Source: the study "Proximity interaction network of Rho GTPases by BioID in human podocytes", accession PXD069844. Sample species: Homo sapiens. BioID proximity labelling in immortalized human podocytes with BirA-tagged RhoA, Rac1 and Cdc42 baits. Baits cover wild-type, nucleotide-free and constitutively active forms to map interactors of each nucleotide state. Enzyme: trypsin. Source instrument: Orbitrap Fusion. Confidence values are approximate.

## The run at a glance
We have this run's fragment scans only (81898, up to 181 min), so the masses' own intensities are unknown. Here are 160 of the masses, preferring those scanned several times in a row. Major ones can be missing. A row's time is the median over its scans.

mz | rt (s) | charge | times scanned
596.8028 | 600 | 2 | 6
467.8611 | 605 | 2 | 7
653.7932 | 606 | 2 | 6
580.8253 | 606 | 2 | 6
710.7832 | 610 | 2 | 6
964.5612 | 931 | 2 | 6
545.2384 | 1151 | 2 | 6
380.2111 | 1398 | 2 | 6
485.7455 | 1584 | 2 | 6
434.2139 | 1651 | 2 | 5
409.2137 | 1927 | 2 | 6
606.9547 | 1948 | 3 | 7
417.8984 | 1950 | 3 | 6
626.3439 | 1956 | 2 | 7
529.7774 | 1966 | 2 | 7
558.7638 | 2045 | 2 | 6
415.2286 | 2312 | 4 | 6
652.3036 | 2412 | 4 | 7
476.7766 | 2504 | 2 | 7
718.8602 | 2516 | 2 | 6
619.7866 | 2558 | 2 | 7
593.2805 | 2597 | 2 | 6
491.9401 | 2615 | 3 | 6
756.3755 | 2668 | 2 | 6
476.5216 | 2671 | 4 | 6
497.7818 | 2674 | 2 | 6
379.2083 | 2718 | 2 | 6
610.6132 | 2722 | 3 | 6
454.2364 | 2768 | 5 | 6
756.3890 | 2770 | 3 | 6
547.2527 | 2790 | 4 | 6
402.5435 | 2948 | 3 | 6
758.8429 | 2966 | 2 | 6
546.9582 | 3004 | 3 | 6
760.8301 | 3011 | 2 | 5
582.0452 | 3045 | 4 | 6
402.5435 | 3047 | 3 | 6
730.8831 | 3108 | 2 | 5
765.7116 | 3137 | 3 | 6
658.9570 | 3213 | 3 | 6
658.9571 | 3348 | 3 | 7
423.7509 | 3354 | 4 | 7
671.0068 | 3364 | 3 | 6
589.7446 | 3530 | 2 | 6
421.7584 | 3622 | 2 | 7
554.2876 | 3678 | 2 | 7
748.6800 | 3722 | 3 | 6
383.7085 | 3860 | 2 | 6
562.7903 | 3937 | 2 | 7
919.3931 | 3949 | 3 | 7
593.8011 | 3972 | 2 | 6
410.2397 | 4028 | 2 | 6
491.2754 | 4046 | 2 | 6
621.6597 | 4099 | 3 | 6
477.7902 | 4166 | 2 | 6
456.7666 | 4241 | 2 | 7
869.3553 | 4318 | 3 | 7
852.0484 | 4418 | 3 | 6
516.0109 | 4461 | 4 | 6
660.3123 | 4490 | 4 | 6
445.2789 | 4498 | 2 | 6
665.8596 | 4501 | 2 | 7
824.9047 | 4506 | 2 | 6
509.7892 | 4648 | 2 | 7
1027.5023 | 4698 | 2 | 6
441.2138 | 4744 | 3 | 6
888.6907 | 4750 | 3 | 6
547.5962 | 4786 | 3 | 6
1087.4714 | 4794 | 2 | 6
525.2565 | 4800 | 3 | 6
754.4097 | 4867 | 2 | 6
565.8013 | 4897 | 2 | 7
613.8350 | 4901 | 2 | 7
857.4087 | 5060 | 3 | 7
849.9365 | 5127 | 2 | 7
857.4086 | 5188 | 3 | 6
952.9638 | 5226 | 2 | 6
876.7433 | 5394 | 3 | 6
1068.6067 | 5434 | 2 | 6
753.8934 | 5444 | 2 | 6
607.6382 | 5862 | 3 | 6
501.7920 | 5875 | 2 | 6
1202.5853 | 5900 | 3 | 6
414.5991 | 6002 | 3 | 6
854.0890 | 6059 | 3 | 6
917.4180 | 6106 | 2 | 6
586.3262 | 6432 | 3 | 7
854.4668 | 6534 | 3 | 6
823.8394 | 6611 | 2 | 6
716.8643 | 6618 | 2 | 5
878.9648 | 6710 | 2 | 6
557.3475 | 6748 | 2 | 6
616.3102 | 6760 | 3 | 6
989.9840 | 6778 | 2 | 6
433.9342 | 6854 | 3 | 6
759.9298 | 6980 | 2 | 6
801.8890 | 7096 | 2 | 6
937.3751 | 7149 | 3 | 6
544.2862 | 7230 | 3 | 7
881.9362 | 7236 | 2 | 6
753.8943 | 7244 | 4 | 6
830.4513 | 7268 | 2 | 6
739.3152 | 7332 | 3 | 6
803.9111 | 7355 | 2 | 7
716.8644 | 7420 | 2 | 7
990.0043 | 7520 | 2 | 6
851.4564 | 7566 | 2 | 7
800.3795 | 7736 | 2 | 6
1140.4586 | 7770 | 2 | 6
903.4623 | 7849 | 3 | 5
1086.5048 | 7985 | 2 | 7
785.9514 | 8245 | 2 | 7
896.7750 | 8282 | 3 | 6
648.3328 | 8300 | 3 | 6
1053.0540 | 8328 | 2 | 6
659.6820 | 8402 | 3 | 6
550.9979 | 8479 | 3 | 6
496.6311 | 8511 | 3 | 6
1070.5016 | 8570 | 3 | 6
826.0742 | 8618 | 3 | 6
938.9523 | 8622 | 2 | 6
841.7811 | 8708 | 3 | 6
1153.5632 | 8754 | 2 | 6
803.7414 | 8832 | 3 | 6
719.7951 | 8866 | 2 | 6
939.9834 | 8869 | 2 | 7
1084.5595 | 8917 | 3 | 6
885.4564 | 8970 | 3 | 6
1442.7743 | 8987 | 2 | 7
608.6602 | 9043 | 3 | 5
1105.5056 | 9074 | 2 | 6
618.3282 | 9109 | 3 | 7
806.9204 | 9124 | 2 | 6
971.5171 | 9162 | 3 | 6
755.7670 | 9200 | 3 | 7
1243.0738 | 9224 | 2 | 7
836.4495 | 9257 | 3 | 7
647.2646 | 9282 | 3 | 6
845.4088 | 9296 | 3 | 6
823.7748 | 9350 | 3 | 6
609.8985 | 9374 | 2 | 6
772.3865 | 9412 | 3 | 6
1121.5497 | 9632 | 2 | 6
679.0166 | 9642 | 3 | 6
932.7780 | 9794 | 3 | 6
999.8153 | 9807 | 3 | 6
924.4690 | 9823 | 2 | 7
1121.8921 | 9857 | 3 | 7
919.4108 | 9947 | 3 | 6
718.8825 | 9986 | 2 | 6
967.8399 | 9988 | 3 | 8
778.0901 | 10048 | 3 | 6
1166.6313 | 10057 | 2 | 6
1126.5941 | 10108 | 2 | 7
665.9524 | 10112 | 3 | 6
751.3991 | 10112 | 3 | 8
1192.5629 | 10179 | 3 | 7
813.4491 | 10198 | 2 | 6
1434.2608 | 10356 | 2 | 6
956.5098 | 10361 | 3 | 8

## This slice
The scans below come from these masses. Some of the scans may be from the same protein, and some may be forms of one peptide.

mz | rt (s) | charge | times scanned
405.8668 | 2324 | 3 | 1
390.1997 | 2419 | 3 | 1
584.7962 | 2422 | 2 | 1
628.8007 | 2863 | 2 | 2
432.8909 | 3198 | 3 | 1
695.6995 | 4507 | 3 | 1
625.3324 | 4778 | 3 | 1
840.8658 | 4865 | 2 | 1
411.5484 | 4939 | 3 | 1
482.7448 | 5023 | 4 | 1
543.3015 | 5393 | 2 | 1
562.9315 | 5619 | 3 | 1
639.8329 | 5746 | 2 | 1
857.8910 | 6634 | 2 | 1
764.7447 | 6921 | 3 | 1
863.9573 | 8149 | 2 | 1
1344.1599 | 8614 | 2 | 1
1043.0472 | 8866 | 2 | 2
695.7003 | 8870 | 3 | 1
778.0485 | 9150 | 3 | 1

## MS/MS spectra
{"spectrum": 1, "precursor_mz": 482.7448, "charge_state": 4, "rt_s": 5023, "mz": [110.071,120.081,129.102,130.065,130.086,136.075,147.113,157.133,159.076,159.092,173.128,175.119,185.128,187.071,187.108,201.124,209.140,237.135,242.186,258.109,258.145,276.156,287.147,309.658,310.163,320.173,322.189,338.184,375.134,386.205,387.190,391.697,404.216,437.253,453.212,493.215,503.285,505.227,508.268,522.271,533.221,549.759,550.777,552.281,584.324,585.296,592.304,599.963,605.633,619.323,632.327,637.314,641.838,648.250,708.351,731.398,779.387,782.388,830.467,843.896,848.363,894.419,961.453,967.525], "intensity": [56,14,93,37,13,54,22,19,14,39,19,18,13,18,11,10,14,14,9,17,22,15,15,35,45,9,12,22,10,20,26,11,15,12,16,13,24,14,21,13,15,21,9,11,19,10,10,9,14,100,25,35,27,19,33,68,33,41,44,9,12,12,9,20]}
Likeliest peptide: IKGC[+58.0055]WDSIHVVEVQEK - 99%
From: F-actin-capping protein subunit beta (CAPZB, P47756)
Fragment ions: 147.11 y(1); 276.16 y(2); 404.22 y(3); 503.29 y(4); 632.33 y(5); 731.40 y(6); 830.47 y(7); 967.53 y(8); 584.32 y(10)^2; 641.84 y(11)^2; 843.90 y(14)^2; 605.63 y(15)^3; 242.19 b(2); 848.36 b(7); 961.45 b(8); 549.76 b(9)^2; 129.10 y(1)-H2O; 130.09 y(1)-NH3; 258.15 y(2)-H2O; 386.21 y(3)-H2O; 387.19 y(3)-NH3; 320.17 internal SIH-H2O; 338.18 internal SIH; 437.25 internal SIHV; 453.21 internal DSIH; 533.22 internal KGC[+58.0055]W; 110.07 Imm-H; 159.09 Imm-W

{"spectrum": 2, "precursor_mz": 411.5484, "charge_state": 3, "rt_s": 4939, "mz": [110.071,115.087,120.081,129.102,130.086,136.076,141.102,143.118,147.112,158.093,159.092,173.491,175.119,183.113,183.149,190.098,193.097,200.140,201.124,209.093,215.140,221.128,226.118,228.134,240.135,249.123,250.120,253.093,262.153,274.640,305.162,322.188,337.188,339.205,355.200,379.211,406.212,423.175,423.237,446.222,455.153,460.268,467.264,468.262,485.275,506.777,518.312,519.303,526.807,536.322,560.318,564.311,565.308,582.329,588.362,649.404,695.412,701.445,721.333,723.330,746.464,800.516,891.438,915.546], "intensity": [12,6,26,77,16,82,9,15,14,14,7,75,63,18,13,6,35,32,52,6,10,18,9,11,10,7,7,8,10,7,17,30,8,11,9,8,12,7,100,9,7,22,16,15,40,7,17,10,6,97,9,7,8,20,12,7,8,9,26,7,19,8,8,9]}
Likeliest peptide: DLLGLC[+58.0055]EQKR - 90%
From: Exportin-1 (XPO1, O14980)
Fragment ions: 175.12 y(1); 560.32 y(4); 721.33 y(5); 891.44 y(7); 446.22 y(7)^2; 158.09 y(1)-NH3; 201.12 a(2)
Probable second peptide in the scan: NLKEPLLTFR/3 at m/z 410.91, with 228.13 b(2); 322.19 y(2); 423.24 y(3); 485.28 b(4); 536.32 y(4); 582.33 b(5); 649.40 y(5); 695.41 b(6); 746.46 y(6)

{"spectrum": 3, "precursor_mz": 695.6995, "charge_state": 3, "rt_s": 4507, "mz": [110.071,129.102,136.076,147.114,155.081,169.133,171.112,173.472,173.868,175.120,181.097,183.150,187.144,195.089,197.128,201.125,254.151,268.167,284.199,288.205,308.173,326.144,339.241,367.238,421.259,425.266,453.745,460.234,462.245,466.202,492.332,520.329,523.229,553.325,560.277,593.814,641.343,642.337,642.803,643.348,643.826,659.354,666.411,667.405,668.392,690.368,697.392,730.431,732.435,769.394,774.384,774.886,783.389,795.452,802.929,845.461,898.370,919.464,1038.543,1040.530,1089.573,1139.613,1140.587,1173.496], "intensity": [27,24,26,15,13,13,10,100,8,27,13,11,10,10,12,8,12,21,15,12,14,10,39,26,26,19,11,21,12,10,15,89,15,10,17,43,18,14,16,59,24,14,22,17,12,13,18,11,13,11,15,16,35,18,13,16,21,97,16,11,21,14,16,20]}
Likeliest peptide: HGLLVPNNTTDQELQHIR - 99%
From: Eukaryotic translation initiation factor 6 (EIF6, P56537)
Fragment ions: 175.12 y(1); 288.21 y(2); 425.27 y(3); 553.33 y(4); 666.41 y(5); 795.45 y(6); 1038.54 y(8); 783.39 y(13)^2; 195.09 b(2); 308.17 b(3); 421.26 b(4); 520.33 b(5); 845.46 b(8); 453.75 y(7)-NH3^2; 774.38 y(13)-H2O^2; 774.89 y(13)-NH3^2; 492.33 a(5); 284.20 internal GLL; 110.07 Imm-H

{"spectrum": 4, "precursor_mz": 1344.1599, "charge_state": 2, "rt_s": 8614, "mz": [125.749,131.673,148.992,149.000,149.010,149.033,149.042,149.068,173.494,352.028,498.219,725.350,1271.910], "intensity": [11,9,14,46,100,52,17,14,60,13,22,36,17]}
Likeliest peptide: [-17.0265]-QTVADQVLVGSYC[+58.0055]VFSNQGGLVHPK - 60%
From: Eukaryotic translation initiation factor 6 (EIF6, P56537), if the peptide is right
Fragment ions: 498.22 b(5); 725.35 b(7)

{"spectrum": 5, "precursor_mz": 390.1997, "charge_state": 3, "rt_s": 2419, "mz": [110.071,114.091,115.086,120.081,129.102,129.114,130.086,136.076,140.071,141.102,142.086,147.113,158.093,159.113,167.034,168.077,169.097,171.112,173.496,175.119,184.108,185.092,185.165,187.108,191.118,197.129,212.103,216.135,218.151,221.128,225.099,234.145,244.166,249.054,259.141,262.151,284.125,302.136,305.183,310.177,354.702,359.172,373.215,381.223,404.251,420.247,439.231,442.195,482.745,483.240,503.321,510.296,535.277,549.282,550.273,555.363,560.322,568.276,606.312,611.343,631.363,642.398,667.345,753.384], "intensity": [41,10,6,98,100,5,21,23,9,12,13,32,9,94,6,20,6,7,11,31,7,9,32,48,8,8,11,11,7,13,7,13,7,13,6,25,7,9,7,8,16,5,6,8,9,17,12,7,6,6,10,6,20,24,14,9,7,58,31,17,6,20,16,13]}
Likeliest peptide: SVQTFADK[+58.0055]SK - 75%
From: F-actin-capping protein subunit beta (CAPZB, P47756), if the peptide is right
Fragment ions: 147.11 y(1); 234.15 y(2); 420.25 y(3); 535.28 y(4); 606.31 y(5); 753.38 y(6); 187.11 b(2); 129.10 y(1)-H2O; 130.09 y(1)-NH3; 216.14 y(2)-H2O; 482.75 y(8)-H2O^2; 483.24 y(8)-NH3^2; 169.10 b(2)-H2O; 159.11 a(2); 120.08 Imm-F

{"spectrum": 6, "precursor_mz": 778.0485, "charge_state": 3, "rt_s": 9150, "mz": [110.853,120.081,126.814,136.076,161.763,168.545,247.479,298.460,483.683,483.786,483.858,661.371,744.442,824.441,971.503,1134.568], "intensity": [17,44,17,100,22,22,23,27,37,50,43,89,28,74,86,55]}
Likeliest peptide: EPM[+15.9949]IGVNQELAYFYPELFR - 60%
From: Alpha-S1-casein (CSN1S1, P02662, Bos taurus), a common contaminant, if the peptide is right
Fragment ions: 661.37 y(5); 824.44 y(6); 971.50 y(7); 1134.57 y(8); 120.08 Imm-F; 136.08 Imm-Y

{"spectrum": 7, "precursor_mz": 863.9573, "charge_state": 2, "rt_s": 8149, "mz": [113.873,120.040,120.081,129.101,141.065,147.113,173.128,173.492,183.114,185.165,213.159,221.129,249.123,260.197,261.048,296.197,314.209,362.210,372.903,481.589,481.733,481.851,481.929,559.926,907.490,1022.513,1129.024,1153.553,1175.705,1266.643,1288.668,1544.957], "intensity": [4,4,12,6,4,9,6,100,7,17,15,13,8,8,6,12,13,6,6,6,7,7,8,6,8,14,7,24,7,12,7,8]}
Likeliest peptide: LVTFLMDNYQEILK - 99%
From: DEP domain-containing protein 1B (DEPDC1B, Q8WUY9)
Fragment ions: 147.11 y(1); 260.20 y(2); 907.49 y(7); 1022.51 y(8); 1153.55 y(9); 1266.64 y(10); 213.16 b(2); 314.21 b(3); 129.10 y(1)-H2O; 296.20 b(3)-H2O; 185.17 a(2); 362.21 internal TFL; 120.08 Imm-F

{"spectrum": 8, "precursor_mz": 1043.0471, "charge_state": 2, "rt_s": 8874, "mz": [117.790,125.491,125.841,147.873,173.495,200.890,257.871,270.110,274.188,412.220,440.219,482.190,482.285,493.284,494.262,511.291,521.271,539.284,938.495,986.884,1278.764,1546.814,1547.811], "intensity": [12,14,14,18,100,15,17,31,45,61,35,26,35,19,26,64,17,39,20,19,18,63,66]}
Likeliest peptide: GPDGLVPGDLILEYGSLDVR - 55%
From: Disks large homolog 5 (DLG5, Q8TDM6), if the peptide is right
Fragment ions: 274.19 y(2); 1546.81 y(14); 270.11 b(3); 440.22 b(5); 539.28 b(6); 521.27 b(6)-H2O; 412.22 a(5); 511.29 a(6); 1547.81 y(14) isotope

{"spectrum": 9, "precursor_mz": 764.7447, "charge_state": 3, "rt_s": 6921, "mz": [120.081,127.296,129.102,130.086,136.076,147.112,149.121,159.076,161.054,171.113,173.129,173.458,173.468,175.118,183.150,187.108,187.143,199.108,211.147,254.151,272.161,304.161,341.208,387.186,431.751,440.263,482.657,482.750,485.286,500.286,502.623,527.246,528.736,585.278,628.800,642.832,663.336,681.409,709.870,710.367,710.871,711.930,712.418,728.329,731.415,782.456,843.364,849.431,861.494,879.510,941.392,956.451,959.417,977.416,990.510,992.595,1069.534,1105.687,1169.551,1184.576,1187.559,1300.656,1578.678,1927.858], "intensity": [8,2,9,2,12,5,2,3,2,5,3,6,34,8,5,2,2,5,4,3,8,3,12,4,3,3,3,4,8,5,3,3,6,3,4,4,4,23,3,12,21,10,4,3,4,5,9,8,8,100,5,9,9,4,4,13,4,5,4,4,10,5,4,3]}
Likeliest peptide: ASLDSAGGSGSSPILLPTPVVGGPR - 90%
From: Rhotekin (RTKN, Q9BST9)
Fragment ions: 175.12 y(1); 485.29 y(5); 681.41 y(7); 341.21 y(7)^2; 782.46 y(8); 879.51 y(9); 440.26 y(9)^2; 992.60 y(10); 1105.69 y(11); 159.08 b(2); 272.16 b(3); 387.19 b(4); 977.42 b(12); 1187.56 b(14); 1300.66 b(15); 861.49 y(9)-H2O; 431.75 y(9)-NH3^2; 254.15 b(3)-H2O; 527.25 b(6)-H2O; 728.33 b(9)-H2O; 959.42 b(12)-H2O; 1169.55 b(14)-H2O; 171.11 internal PT-CO; 183.15 internal PI-CO; 199.11 internal PT; 211.15 internal PI

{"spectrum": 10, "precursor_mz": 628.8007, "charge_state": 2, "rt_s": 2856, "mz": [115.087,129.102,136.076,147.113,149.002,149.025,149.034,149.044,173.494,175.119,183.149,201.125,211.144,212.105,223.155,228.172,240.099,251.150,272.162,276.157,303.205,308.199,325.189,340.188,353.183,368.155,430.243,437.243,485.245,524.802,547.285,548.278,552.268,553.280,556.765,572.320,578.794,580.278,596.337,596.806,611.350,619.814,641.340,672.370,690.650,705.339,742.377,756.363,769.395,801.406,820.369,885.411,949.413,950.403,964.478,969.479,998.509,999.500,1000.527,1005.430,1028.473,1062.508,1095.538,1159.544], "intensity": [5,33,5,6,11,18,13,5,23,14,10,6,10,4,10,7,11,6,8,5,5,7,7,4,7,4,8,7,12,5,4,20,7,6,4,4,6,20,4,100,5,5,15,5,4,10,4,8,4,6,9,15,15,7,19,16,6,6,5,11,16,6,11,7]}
Likeliest peptide: PPLEDGAM[+15.9949]PSAR - 99%
From: F-actin-capping protein subunit beta (CAPZB, P47756)
Fragment ions: 175.12 y(1); 430.24 y(4); 705.34 y(7); 820.37 y(8); 949.41 y(9); 1062.51 y(10); 1159.54 y(11); 580.28 y(11)^2; 308.20 b(3); 437.24 b(4); 552.27 b(5); 641.34 y(7)-CH4SO; 756.36 y(8)-CH4SO; 885.41 y(9)-CH4SO; 548.28 y(11)-CH4SO^2; 596.81 parent-CH4SO^2

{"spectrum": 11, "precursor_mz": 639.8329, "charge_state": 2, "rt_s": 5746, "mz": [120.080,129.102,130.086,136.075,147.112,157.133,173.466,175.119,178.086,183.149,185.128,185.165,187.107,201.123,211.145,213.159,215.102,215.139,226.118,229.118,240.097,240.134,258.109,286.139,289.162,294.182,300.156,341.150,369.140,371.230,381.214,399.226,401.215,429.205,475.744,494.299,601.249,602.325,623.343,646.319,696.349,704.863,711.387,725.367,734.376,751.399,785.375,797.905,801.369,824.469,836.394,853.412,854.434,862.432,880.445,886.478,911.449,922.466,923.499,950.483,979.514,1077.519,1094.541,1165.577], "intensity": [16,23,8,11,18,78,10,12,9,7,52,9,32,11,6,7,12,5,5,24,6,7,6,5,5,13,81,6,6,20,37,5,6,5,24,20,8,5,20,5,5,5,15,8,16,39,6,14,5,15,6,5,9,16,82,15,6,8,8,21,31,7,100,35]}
Likeliest peptide: LADVEQELSFK - 99%
From: Disks large homolog 5 (DLG5, Q8TDM6)
Fragment ions: 147.11 y(1); 294.18 y(2); 381.21 y(3); 494.30 y(4); 623.34 y(5); 751.40 y(6); 880.45 y(7); 979.51 y(8); 1094.54 y(9); 1165.58 y(10); 185.13 b(2); 300.16 b(3); 399.23 b(4); 785.38 b(7); 129.10 y(1)-H2O; 130.09 y(1)-NH3; 734.38 y(6)-NH3; 862.43 y(7)-H2O; 1077.52 y(9)-NH3; 157.13 a(2); 371.23 a(4); 187.11 internal DV-CO; 201.12 internal LS; 215.10 internal DV; 229.12 internal VE; 240.10 internal EQ-H2O; 258.11 internal EQ; 286.14 internal ADV; 120.08 Imm-F

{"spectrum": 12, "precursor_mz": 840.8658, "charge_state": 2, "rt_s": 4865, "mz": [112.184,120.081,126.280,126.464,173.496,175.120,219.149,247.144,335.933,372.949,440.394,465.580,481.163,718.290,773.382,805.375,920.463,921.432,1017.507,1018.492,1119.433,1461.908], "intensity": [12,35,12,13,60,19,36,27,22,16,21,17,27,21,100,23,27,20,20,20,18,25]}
Likeliest peptide: SVDFIPNEEPNMC[+58.0055]K - 35%
From: Isoform 4 of Xin actin-binding repeat-containing protein 2 (XIRP2, A4UGR9-4) (or a close relative), if the peptide is right
Fragment ions: 1119.43 y(9); 773.38 b(7); 120.08 Imm-F

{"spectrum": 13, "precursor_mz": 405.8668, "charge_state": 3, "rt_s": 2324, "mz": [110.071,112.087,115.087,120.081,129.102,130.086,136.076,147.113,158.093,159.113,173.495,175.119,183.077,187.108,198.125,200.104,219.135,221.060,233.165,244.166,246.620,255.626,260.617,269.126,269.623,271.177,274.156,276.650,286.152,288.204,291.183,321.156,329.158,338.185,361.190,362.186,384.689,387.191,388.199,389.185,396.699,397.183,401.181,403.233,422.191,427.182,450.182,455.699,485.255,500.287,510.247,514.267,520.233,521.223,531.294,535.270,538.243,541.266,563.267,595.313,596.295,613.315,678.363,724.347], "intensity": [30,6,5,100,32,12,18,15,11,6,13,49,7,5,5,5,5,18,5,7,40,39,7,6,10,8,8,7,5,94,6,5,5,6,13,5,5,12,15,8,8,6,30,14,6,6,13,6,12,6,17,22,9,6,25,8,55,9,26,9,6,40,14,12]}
Likeliest peptide: ERDHFQDLR - 99%
From: Disks large homolog 5 (DLG5, Q8TDM6)
Fragment ions: 175.12 y(1); 288.20 y(2); 403.23 y(3); 531.29 y(4); 678.36 y(5); 286.15 b(2); 401.18 b(3); 538.24 b(4); 269.62 b(4)^2; 158.09 y(1)-NH3; 271.18 y(2)-NH3; 514.27 y(4)-NH3; 535.27 y(8)-NH3^2; 269.13 b(2)-NH3; 520.23 b(4)-H2O; 521.22 b(4)-NH3; 260.62 b(4)-H2O^2; 455.70 b(7)-H2O^2; 510.25 a(4); 110.07 Imm-H; 112.09 Imm-R-NH3; 120.08 Imm-F

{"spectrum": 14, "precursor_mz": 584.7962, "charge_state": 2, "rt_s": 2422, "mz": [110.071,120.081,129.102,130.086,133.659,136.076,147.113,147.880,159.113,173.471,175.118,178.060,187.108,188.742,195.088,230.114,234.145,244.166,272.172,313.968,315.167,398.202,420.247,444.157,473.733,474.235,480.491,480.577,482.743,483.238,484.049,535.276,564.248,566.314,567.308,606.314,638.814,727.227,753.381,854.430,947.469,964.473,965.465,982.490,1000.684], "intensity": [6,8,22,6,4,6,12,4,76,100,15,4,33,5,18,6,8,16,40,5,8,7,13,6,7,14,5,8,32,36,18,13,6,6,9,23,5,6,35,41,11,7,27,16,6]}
Likeliest peptide: SVQTFADK[+58.0055]SK - 75%
From: F-actin-capping protein subunit beta (CAPZB, P47756), if the peptide is right
Fragment ions: 147.11 y(1); 234.15 y(2); 420.25 y(3); 535.28 y(4); 606.31 y(5); 753.38 y(6); 854.43 y(7); 982.49 y(8); 187.11 b(2); 315.17 b(3); 129.10 y(1)-H2O; 130.09 y(1)-NH3; 964.47 y(8)-H2O; 965.47 y(8)-NH3; 482.74 y(8)-H2O^2; 483.24 y(8)-NH3^2; 398.20 b(4)-H2O; 159.11 a(2); 230.11 internal QT; 120.08 Imm-F

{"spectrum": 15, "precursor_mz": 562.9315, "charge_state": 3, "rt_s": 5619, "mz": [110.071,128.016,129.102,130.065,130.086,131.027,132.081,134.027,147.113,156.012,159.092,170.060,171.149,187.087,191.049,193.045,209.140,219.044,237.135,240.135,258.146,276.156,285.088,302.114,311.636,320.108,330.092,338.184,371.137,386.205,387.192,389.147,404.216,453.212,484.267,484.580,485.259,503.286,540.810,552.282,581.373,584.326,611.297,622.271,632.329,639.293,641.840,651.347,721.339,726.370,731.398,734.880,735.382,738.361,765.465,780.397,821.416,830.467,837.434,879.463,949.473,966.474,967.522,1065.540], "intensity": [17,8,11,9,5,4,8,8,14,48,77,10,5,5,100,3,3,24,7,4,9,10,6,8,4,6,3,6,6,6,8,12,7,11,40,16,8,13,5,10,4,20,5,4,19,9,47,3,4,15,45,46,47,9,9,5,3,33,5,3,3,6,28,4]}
Against scan 1, this peptide measures about 241.18 Da lighter. Shared peaks include scan 1's y(3), y(4), y(5), y(6), y(7), y(8), y(10)^2 and y(11)^2.
Likeliest peptide: GC[+58.0055]WDSIHVVEVQEK - 99%
From: F-actin-capping protein subunit beta (CAPZB, P47756)
Fragment ions: 147.11 y(1); 276.16 y(2); 404.22 y(3); 503.29 y(4); 632.33 y(5); 731.40 y(6); 830.47 y(7); 967.52 y(8); 484.27 y(8)^2; 540.81 y(9)^2; 584.33 y(10)^2; 641.84 y(11)^2; 734.88 y(12)^2; 219.04 b(2); 129.10 y(1)-H2O; 130.09 y(1)-NH3; 258.15 y(2)-H2O; 386.21 y(3)-H2O; 387.19 y(3)-NH3; 726.37 y(12)-NH3^2; 191.05 a(2); 209.14 internal HV-CO; 237.14 internal HV; 302.11 internal WD; 338.18 internal SIH; 371.14 internal WDS-H2O; 389.15 internal WDS; 453.21 internal DSIH; 110.07 Imm-H; 159.09 Imm-W; 735.38 y(12)^2 isotope

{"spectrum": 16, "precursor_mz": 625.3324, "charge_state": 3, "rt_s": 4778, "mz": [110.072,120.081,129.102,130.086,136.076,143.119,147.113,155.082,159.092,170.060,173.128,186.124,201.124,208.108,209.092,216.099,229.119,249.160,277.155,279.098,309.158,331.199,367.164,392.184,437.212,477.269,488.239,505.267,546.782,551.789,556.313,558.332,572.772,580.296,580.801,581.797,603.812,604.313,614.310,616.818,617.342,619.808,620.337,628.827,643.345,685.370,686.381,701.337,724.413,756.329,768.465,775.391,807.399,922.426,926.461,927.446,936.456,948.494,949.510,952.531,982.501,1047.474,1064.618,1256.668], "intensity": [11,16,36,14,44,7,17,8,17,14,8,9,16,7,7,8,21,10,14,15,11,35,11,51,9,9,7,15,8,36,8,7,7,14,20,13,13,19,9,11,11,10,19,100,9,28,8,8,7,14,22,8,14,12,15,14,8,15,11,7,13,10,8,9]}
Likeliest peptide: IDYLLPGPGPAHSPQPSK - 99%
From: Disks large homolog 5 (DLG5, Q8TDM6)
Fragment ions: 147.11 y(1); 331.20 y(3); 556.31 y(5); 643.35 y(6); 948.49 y(9); 551.79 y(11)^2; 580.30 y(12)^2; 628.83 y(13)^2; 685.37 y(14)^2; 229.12 b(2); 392.18 b(3); 505.27 b(4); 129.10 y(1)-H2O; 130.09 y(1)-NH3; 201.12 a(2); 155.08 internal PG; 249.16 internal YL-CO; 277.16 internal YL; 279.10 internal DY; 309.16 internal PGPG; 110.07 Imm-H; 136.08 Imm-Y; 580.80 y(12)^2 isotope

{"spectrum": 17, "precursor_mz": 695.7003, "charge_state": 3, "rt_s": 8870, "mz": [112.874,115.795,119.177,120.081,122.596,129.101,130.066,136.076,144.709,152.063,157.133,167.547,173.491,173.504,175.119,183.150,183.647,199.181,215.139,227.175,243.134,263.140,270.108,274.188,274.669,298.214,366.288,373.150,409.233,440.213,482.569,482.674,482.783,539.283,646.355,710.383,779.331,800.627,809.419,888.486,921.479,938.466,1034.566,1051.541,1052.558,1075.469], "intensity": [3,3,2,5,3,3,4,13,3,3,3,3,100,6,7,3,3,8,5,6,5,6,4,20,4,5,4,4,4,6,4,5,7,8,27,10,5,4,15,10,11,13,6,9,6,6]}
Likeliest peptide: GPDGLVPGDLILEYGSLDVR - 99%
From: Disks large homolog 5 (DLG5, Q8TDM6)
Fragment ions: 175.12 y(1); 274.19 y(2); 646.36 y(6); 809.42 y(7); 938.47 y(8); 1051.54 y(9); 270.11 b(3); 440.21 b(5); 539.28 b(6); 921.48 b(10); 1034.57 b(11); 136.08 Imm-Y

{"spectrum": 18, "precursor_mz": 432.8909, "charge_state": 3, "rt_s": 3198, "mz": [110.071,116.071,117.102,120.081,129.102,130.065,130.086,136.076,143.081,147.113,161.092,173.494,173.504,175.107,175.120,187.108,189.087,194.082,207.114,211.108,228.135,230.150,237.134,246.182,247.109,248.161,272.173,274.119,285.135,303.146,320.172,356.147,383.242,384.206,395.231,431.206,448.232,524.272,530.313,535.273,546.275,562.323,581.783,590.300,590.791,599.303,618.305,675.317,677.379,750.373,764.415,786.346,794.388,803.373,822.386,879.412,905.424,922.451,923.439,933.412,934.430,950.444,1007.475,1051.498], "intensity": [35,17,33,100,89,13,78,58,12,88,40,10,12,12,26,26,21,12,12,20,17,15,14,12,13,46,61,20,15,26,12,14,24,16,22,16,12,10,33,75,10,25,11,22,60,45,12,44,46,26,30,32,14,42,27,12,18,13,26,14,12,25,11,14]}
Likeliest peptide: VQYRPEEFTK - 99%
From: Disks large homolog 5 (DLG5, Q8TDM6)
Fragment ions: 147.11 y(1); 248.16 y(2); 395.23 y(3); 524.27 y(4); 750.37 y(6); 535.27 y(8)^2; 599.30 y(9)^2; 228.14 b(2); 129.10 y(1)-H2O; 130.09 y(1)-NH3; 230.15 y(2)-H2O; 116.07 y(2)-NH3^2; 590.30 y(9)-H2O^2; 590.79 y(9)-NH3^2; 211.11 b(2)-NH3; 356.15 internal PEE; 448.23 internal QYR; 120.08 Imm-F; 136.08 Imm-Y
Probable second peptide in the scan: TSFFHVK/2 at m/z 433.23, with 189.09 b(2); 246.18 y(2); 383.24 y(3); 530.31 y(4); 677.38 y(5); 764.42 y(6)

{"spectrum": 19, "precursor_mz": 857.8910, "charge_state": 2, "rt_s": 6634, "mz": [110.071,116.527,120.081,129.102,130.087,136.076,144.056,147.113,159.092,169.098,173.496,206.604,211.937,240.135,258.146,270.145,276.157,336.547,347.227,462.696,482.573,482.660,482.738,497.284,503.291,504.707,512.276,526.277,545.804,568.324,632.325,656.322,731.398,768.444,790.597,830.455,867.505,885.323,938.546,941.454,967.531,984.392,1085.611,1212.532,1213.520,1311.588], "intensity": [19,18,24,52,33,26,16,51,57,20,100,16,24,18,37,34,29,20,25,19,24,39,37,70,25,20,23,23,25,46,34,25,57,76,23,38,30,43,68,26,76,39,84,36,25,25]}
Against scan 15, this peptide measures about 27.99 Da heavier. Recurring here: scan 15's y(1), y(2), y(4), y(5), y(6), y(7) and y(8).
Likeliest peptide: [+27.9949]-GC[+58.0055]WDSIHVVEVQEK - 55% or GC[+58.0055]WDS[+27.9949]IHVVEVQEK - 25%
The doubt is over which residue is modified.
From: F-actin-capping protein subunit beta (CAPZB, P47756), if the peptide is right
Fragment ions for the first candidate: 147.11 y(1); 276.16 y(2); 503.29 y(4); 632.33 y(5); 731.40 y(6); 830.46 y(7); 967.53 y(8); 885.32 b(7); 984.39 b(8); 1311.59 b(11); 129.10 y(1)-H2O; 130.09 y(1)-NH3; 258.15 y(2)-H2O; 110.07 Imm-H; 159.09 Imm-W

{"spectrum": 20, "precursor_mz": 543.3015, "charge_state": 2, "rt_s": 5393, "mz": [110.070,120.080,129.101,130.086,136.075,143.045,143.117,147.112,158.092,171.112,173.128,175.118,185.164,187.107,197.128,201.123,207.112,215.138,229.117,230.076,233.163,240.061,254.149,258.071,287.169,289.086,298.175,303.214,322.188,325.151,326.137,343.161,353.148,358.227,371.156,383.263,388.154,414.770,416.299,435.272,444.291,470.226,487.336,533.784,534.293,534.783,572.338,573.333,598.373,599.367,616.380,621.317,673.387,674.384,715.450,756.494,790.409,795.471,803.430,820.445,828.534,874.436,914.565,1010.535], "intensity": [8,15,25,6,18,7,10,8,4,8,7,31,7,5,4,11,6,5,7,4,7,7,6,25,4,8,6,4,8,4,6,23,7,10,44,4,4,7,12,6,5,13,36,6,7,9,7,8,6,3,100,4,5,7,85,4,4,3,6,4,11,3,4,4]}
Likeliest peptide: [+27.9949]-NDLVEALKR - 90%
From: F-actin-capping protein subunit beta (CAPZB, P47756)
Fragment ions: 175.12 y(1); 303.21 y(2); 416.30 y(3); 487.34 y(4); 616.38 y(5); 715.45 y(6); 358.23 y(6)^2; 828.53 y(7); 414.77 y(7)^2; 143.05 b(1); 258.07 b(2); 371.16 b(3); 470.23 b(4); 158.09 y(1)-NH3; 598.37 y(5)-H2O; 240.06 b(2)-H2O; 353.15 b(3)-H2O; 230.08 a(2); 343.16 a(3); 534.29 parent-H2O^2; 534.78 parent-NH3^2; 201.12 internal DL-CO; 229.12 internal DL

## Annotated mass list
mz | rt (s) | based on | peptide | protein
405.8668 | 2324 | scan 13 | ERDHFQDLR | DLG5
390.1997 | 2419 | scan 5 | SVQTFADK[+58.0055]SK (uncertain) | CAPZB, if the peptide is right
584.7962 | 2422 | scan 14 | SVQTFADK[+58.0055]SK (uncertain) | CAPZB, if the peptide is right
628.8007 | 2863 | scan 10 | PPLEDGAM[+15.9949]PSAR | CAPZB
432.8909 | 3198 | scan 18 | VQYRPEEFTK | DLG5
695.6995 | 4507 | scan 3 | HGLLVPNNTTDQELQHIR | EIF6
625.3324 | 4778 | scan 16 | IDYLLPGPGPAHSPQPSK | DLG5
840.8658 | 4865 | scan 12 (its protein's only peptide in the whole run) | SVDFIPNEEPNMC[+58.0055]K (only a guess) | XIRP2 (or a close relative), if the peptide is right (rests on one peptide)
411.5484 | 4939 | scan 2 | DLLGLC[+58.0055]EQKR | XPO1
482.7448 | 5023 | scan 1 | IKGC[+58.0055]WDSIHVVEVQEK | CAPZB
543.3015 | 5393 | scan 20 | [+27.9949]-NDLVEALKR | CAPZB
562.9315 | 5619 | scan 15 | GC[+58.0055]WDSIHVVEVQEK | CAPZB
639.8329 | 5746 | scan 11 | LADVEQELSFK | DLG5
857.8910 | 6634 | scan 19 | [+27.9949]-GC[+58.0055]WDSIHVVEVQEK (uncertain) | CAPZB, if the peptide is right
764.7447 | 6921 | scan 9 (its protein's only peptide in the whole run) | ASLDSAGGSGSSPILLPTPVVGGPR | RTKN (rests on one peptide)
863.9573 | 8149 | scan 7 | LVTFLMDNYQEILK | DEPDC1B
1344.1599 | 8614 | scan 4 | [-17.0265]-QTVADQVLVGSYC[+58.0055]VFSNQGGLVHPK (uncertain) | EIF6, if the peptide is right
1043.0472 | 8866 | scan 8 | GPDGLVPGDLILEYGSLDVR (uncertain) | DLG5, if the peptide is right
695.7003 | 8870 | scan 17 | GPDGLVPGDLILEYGSLDVR | DLG5
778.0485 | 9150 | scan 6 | EPM[+15.9949]IGVNQELAYFYPELFR (uncertain) | CSN1S1 of Bos taurus, a contaminant, if the peptide is right

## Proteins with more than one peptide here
- Scans 1, 10, 15 and 20: 4 peptides of F-actin-capping protein subunit beta (CAPZB, P47756). These scans cover residues 81-92, 144-159 and 260-268 of its 272 residues. Scans 5, 14 and 19 may belong here too.
- Scans 11, 13, 16, 17 and 18: 5 peptides of Disks large homolog 5 (DLG5, Q8TDM6). These scans cover residues 64-72, 988-1005, 1537-1556, 1578-1587 and 1605-1615 of its 1919 residues. Scan 8 may belong here too.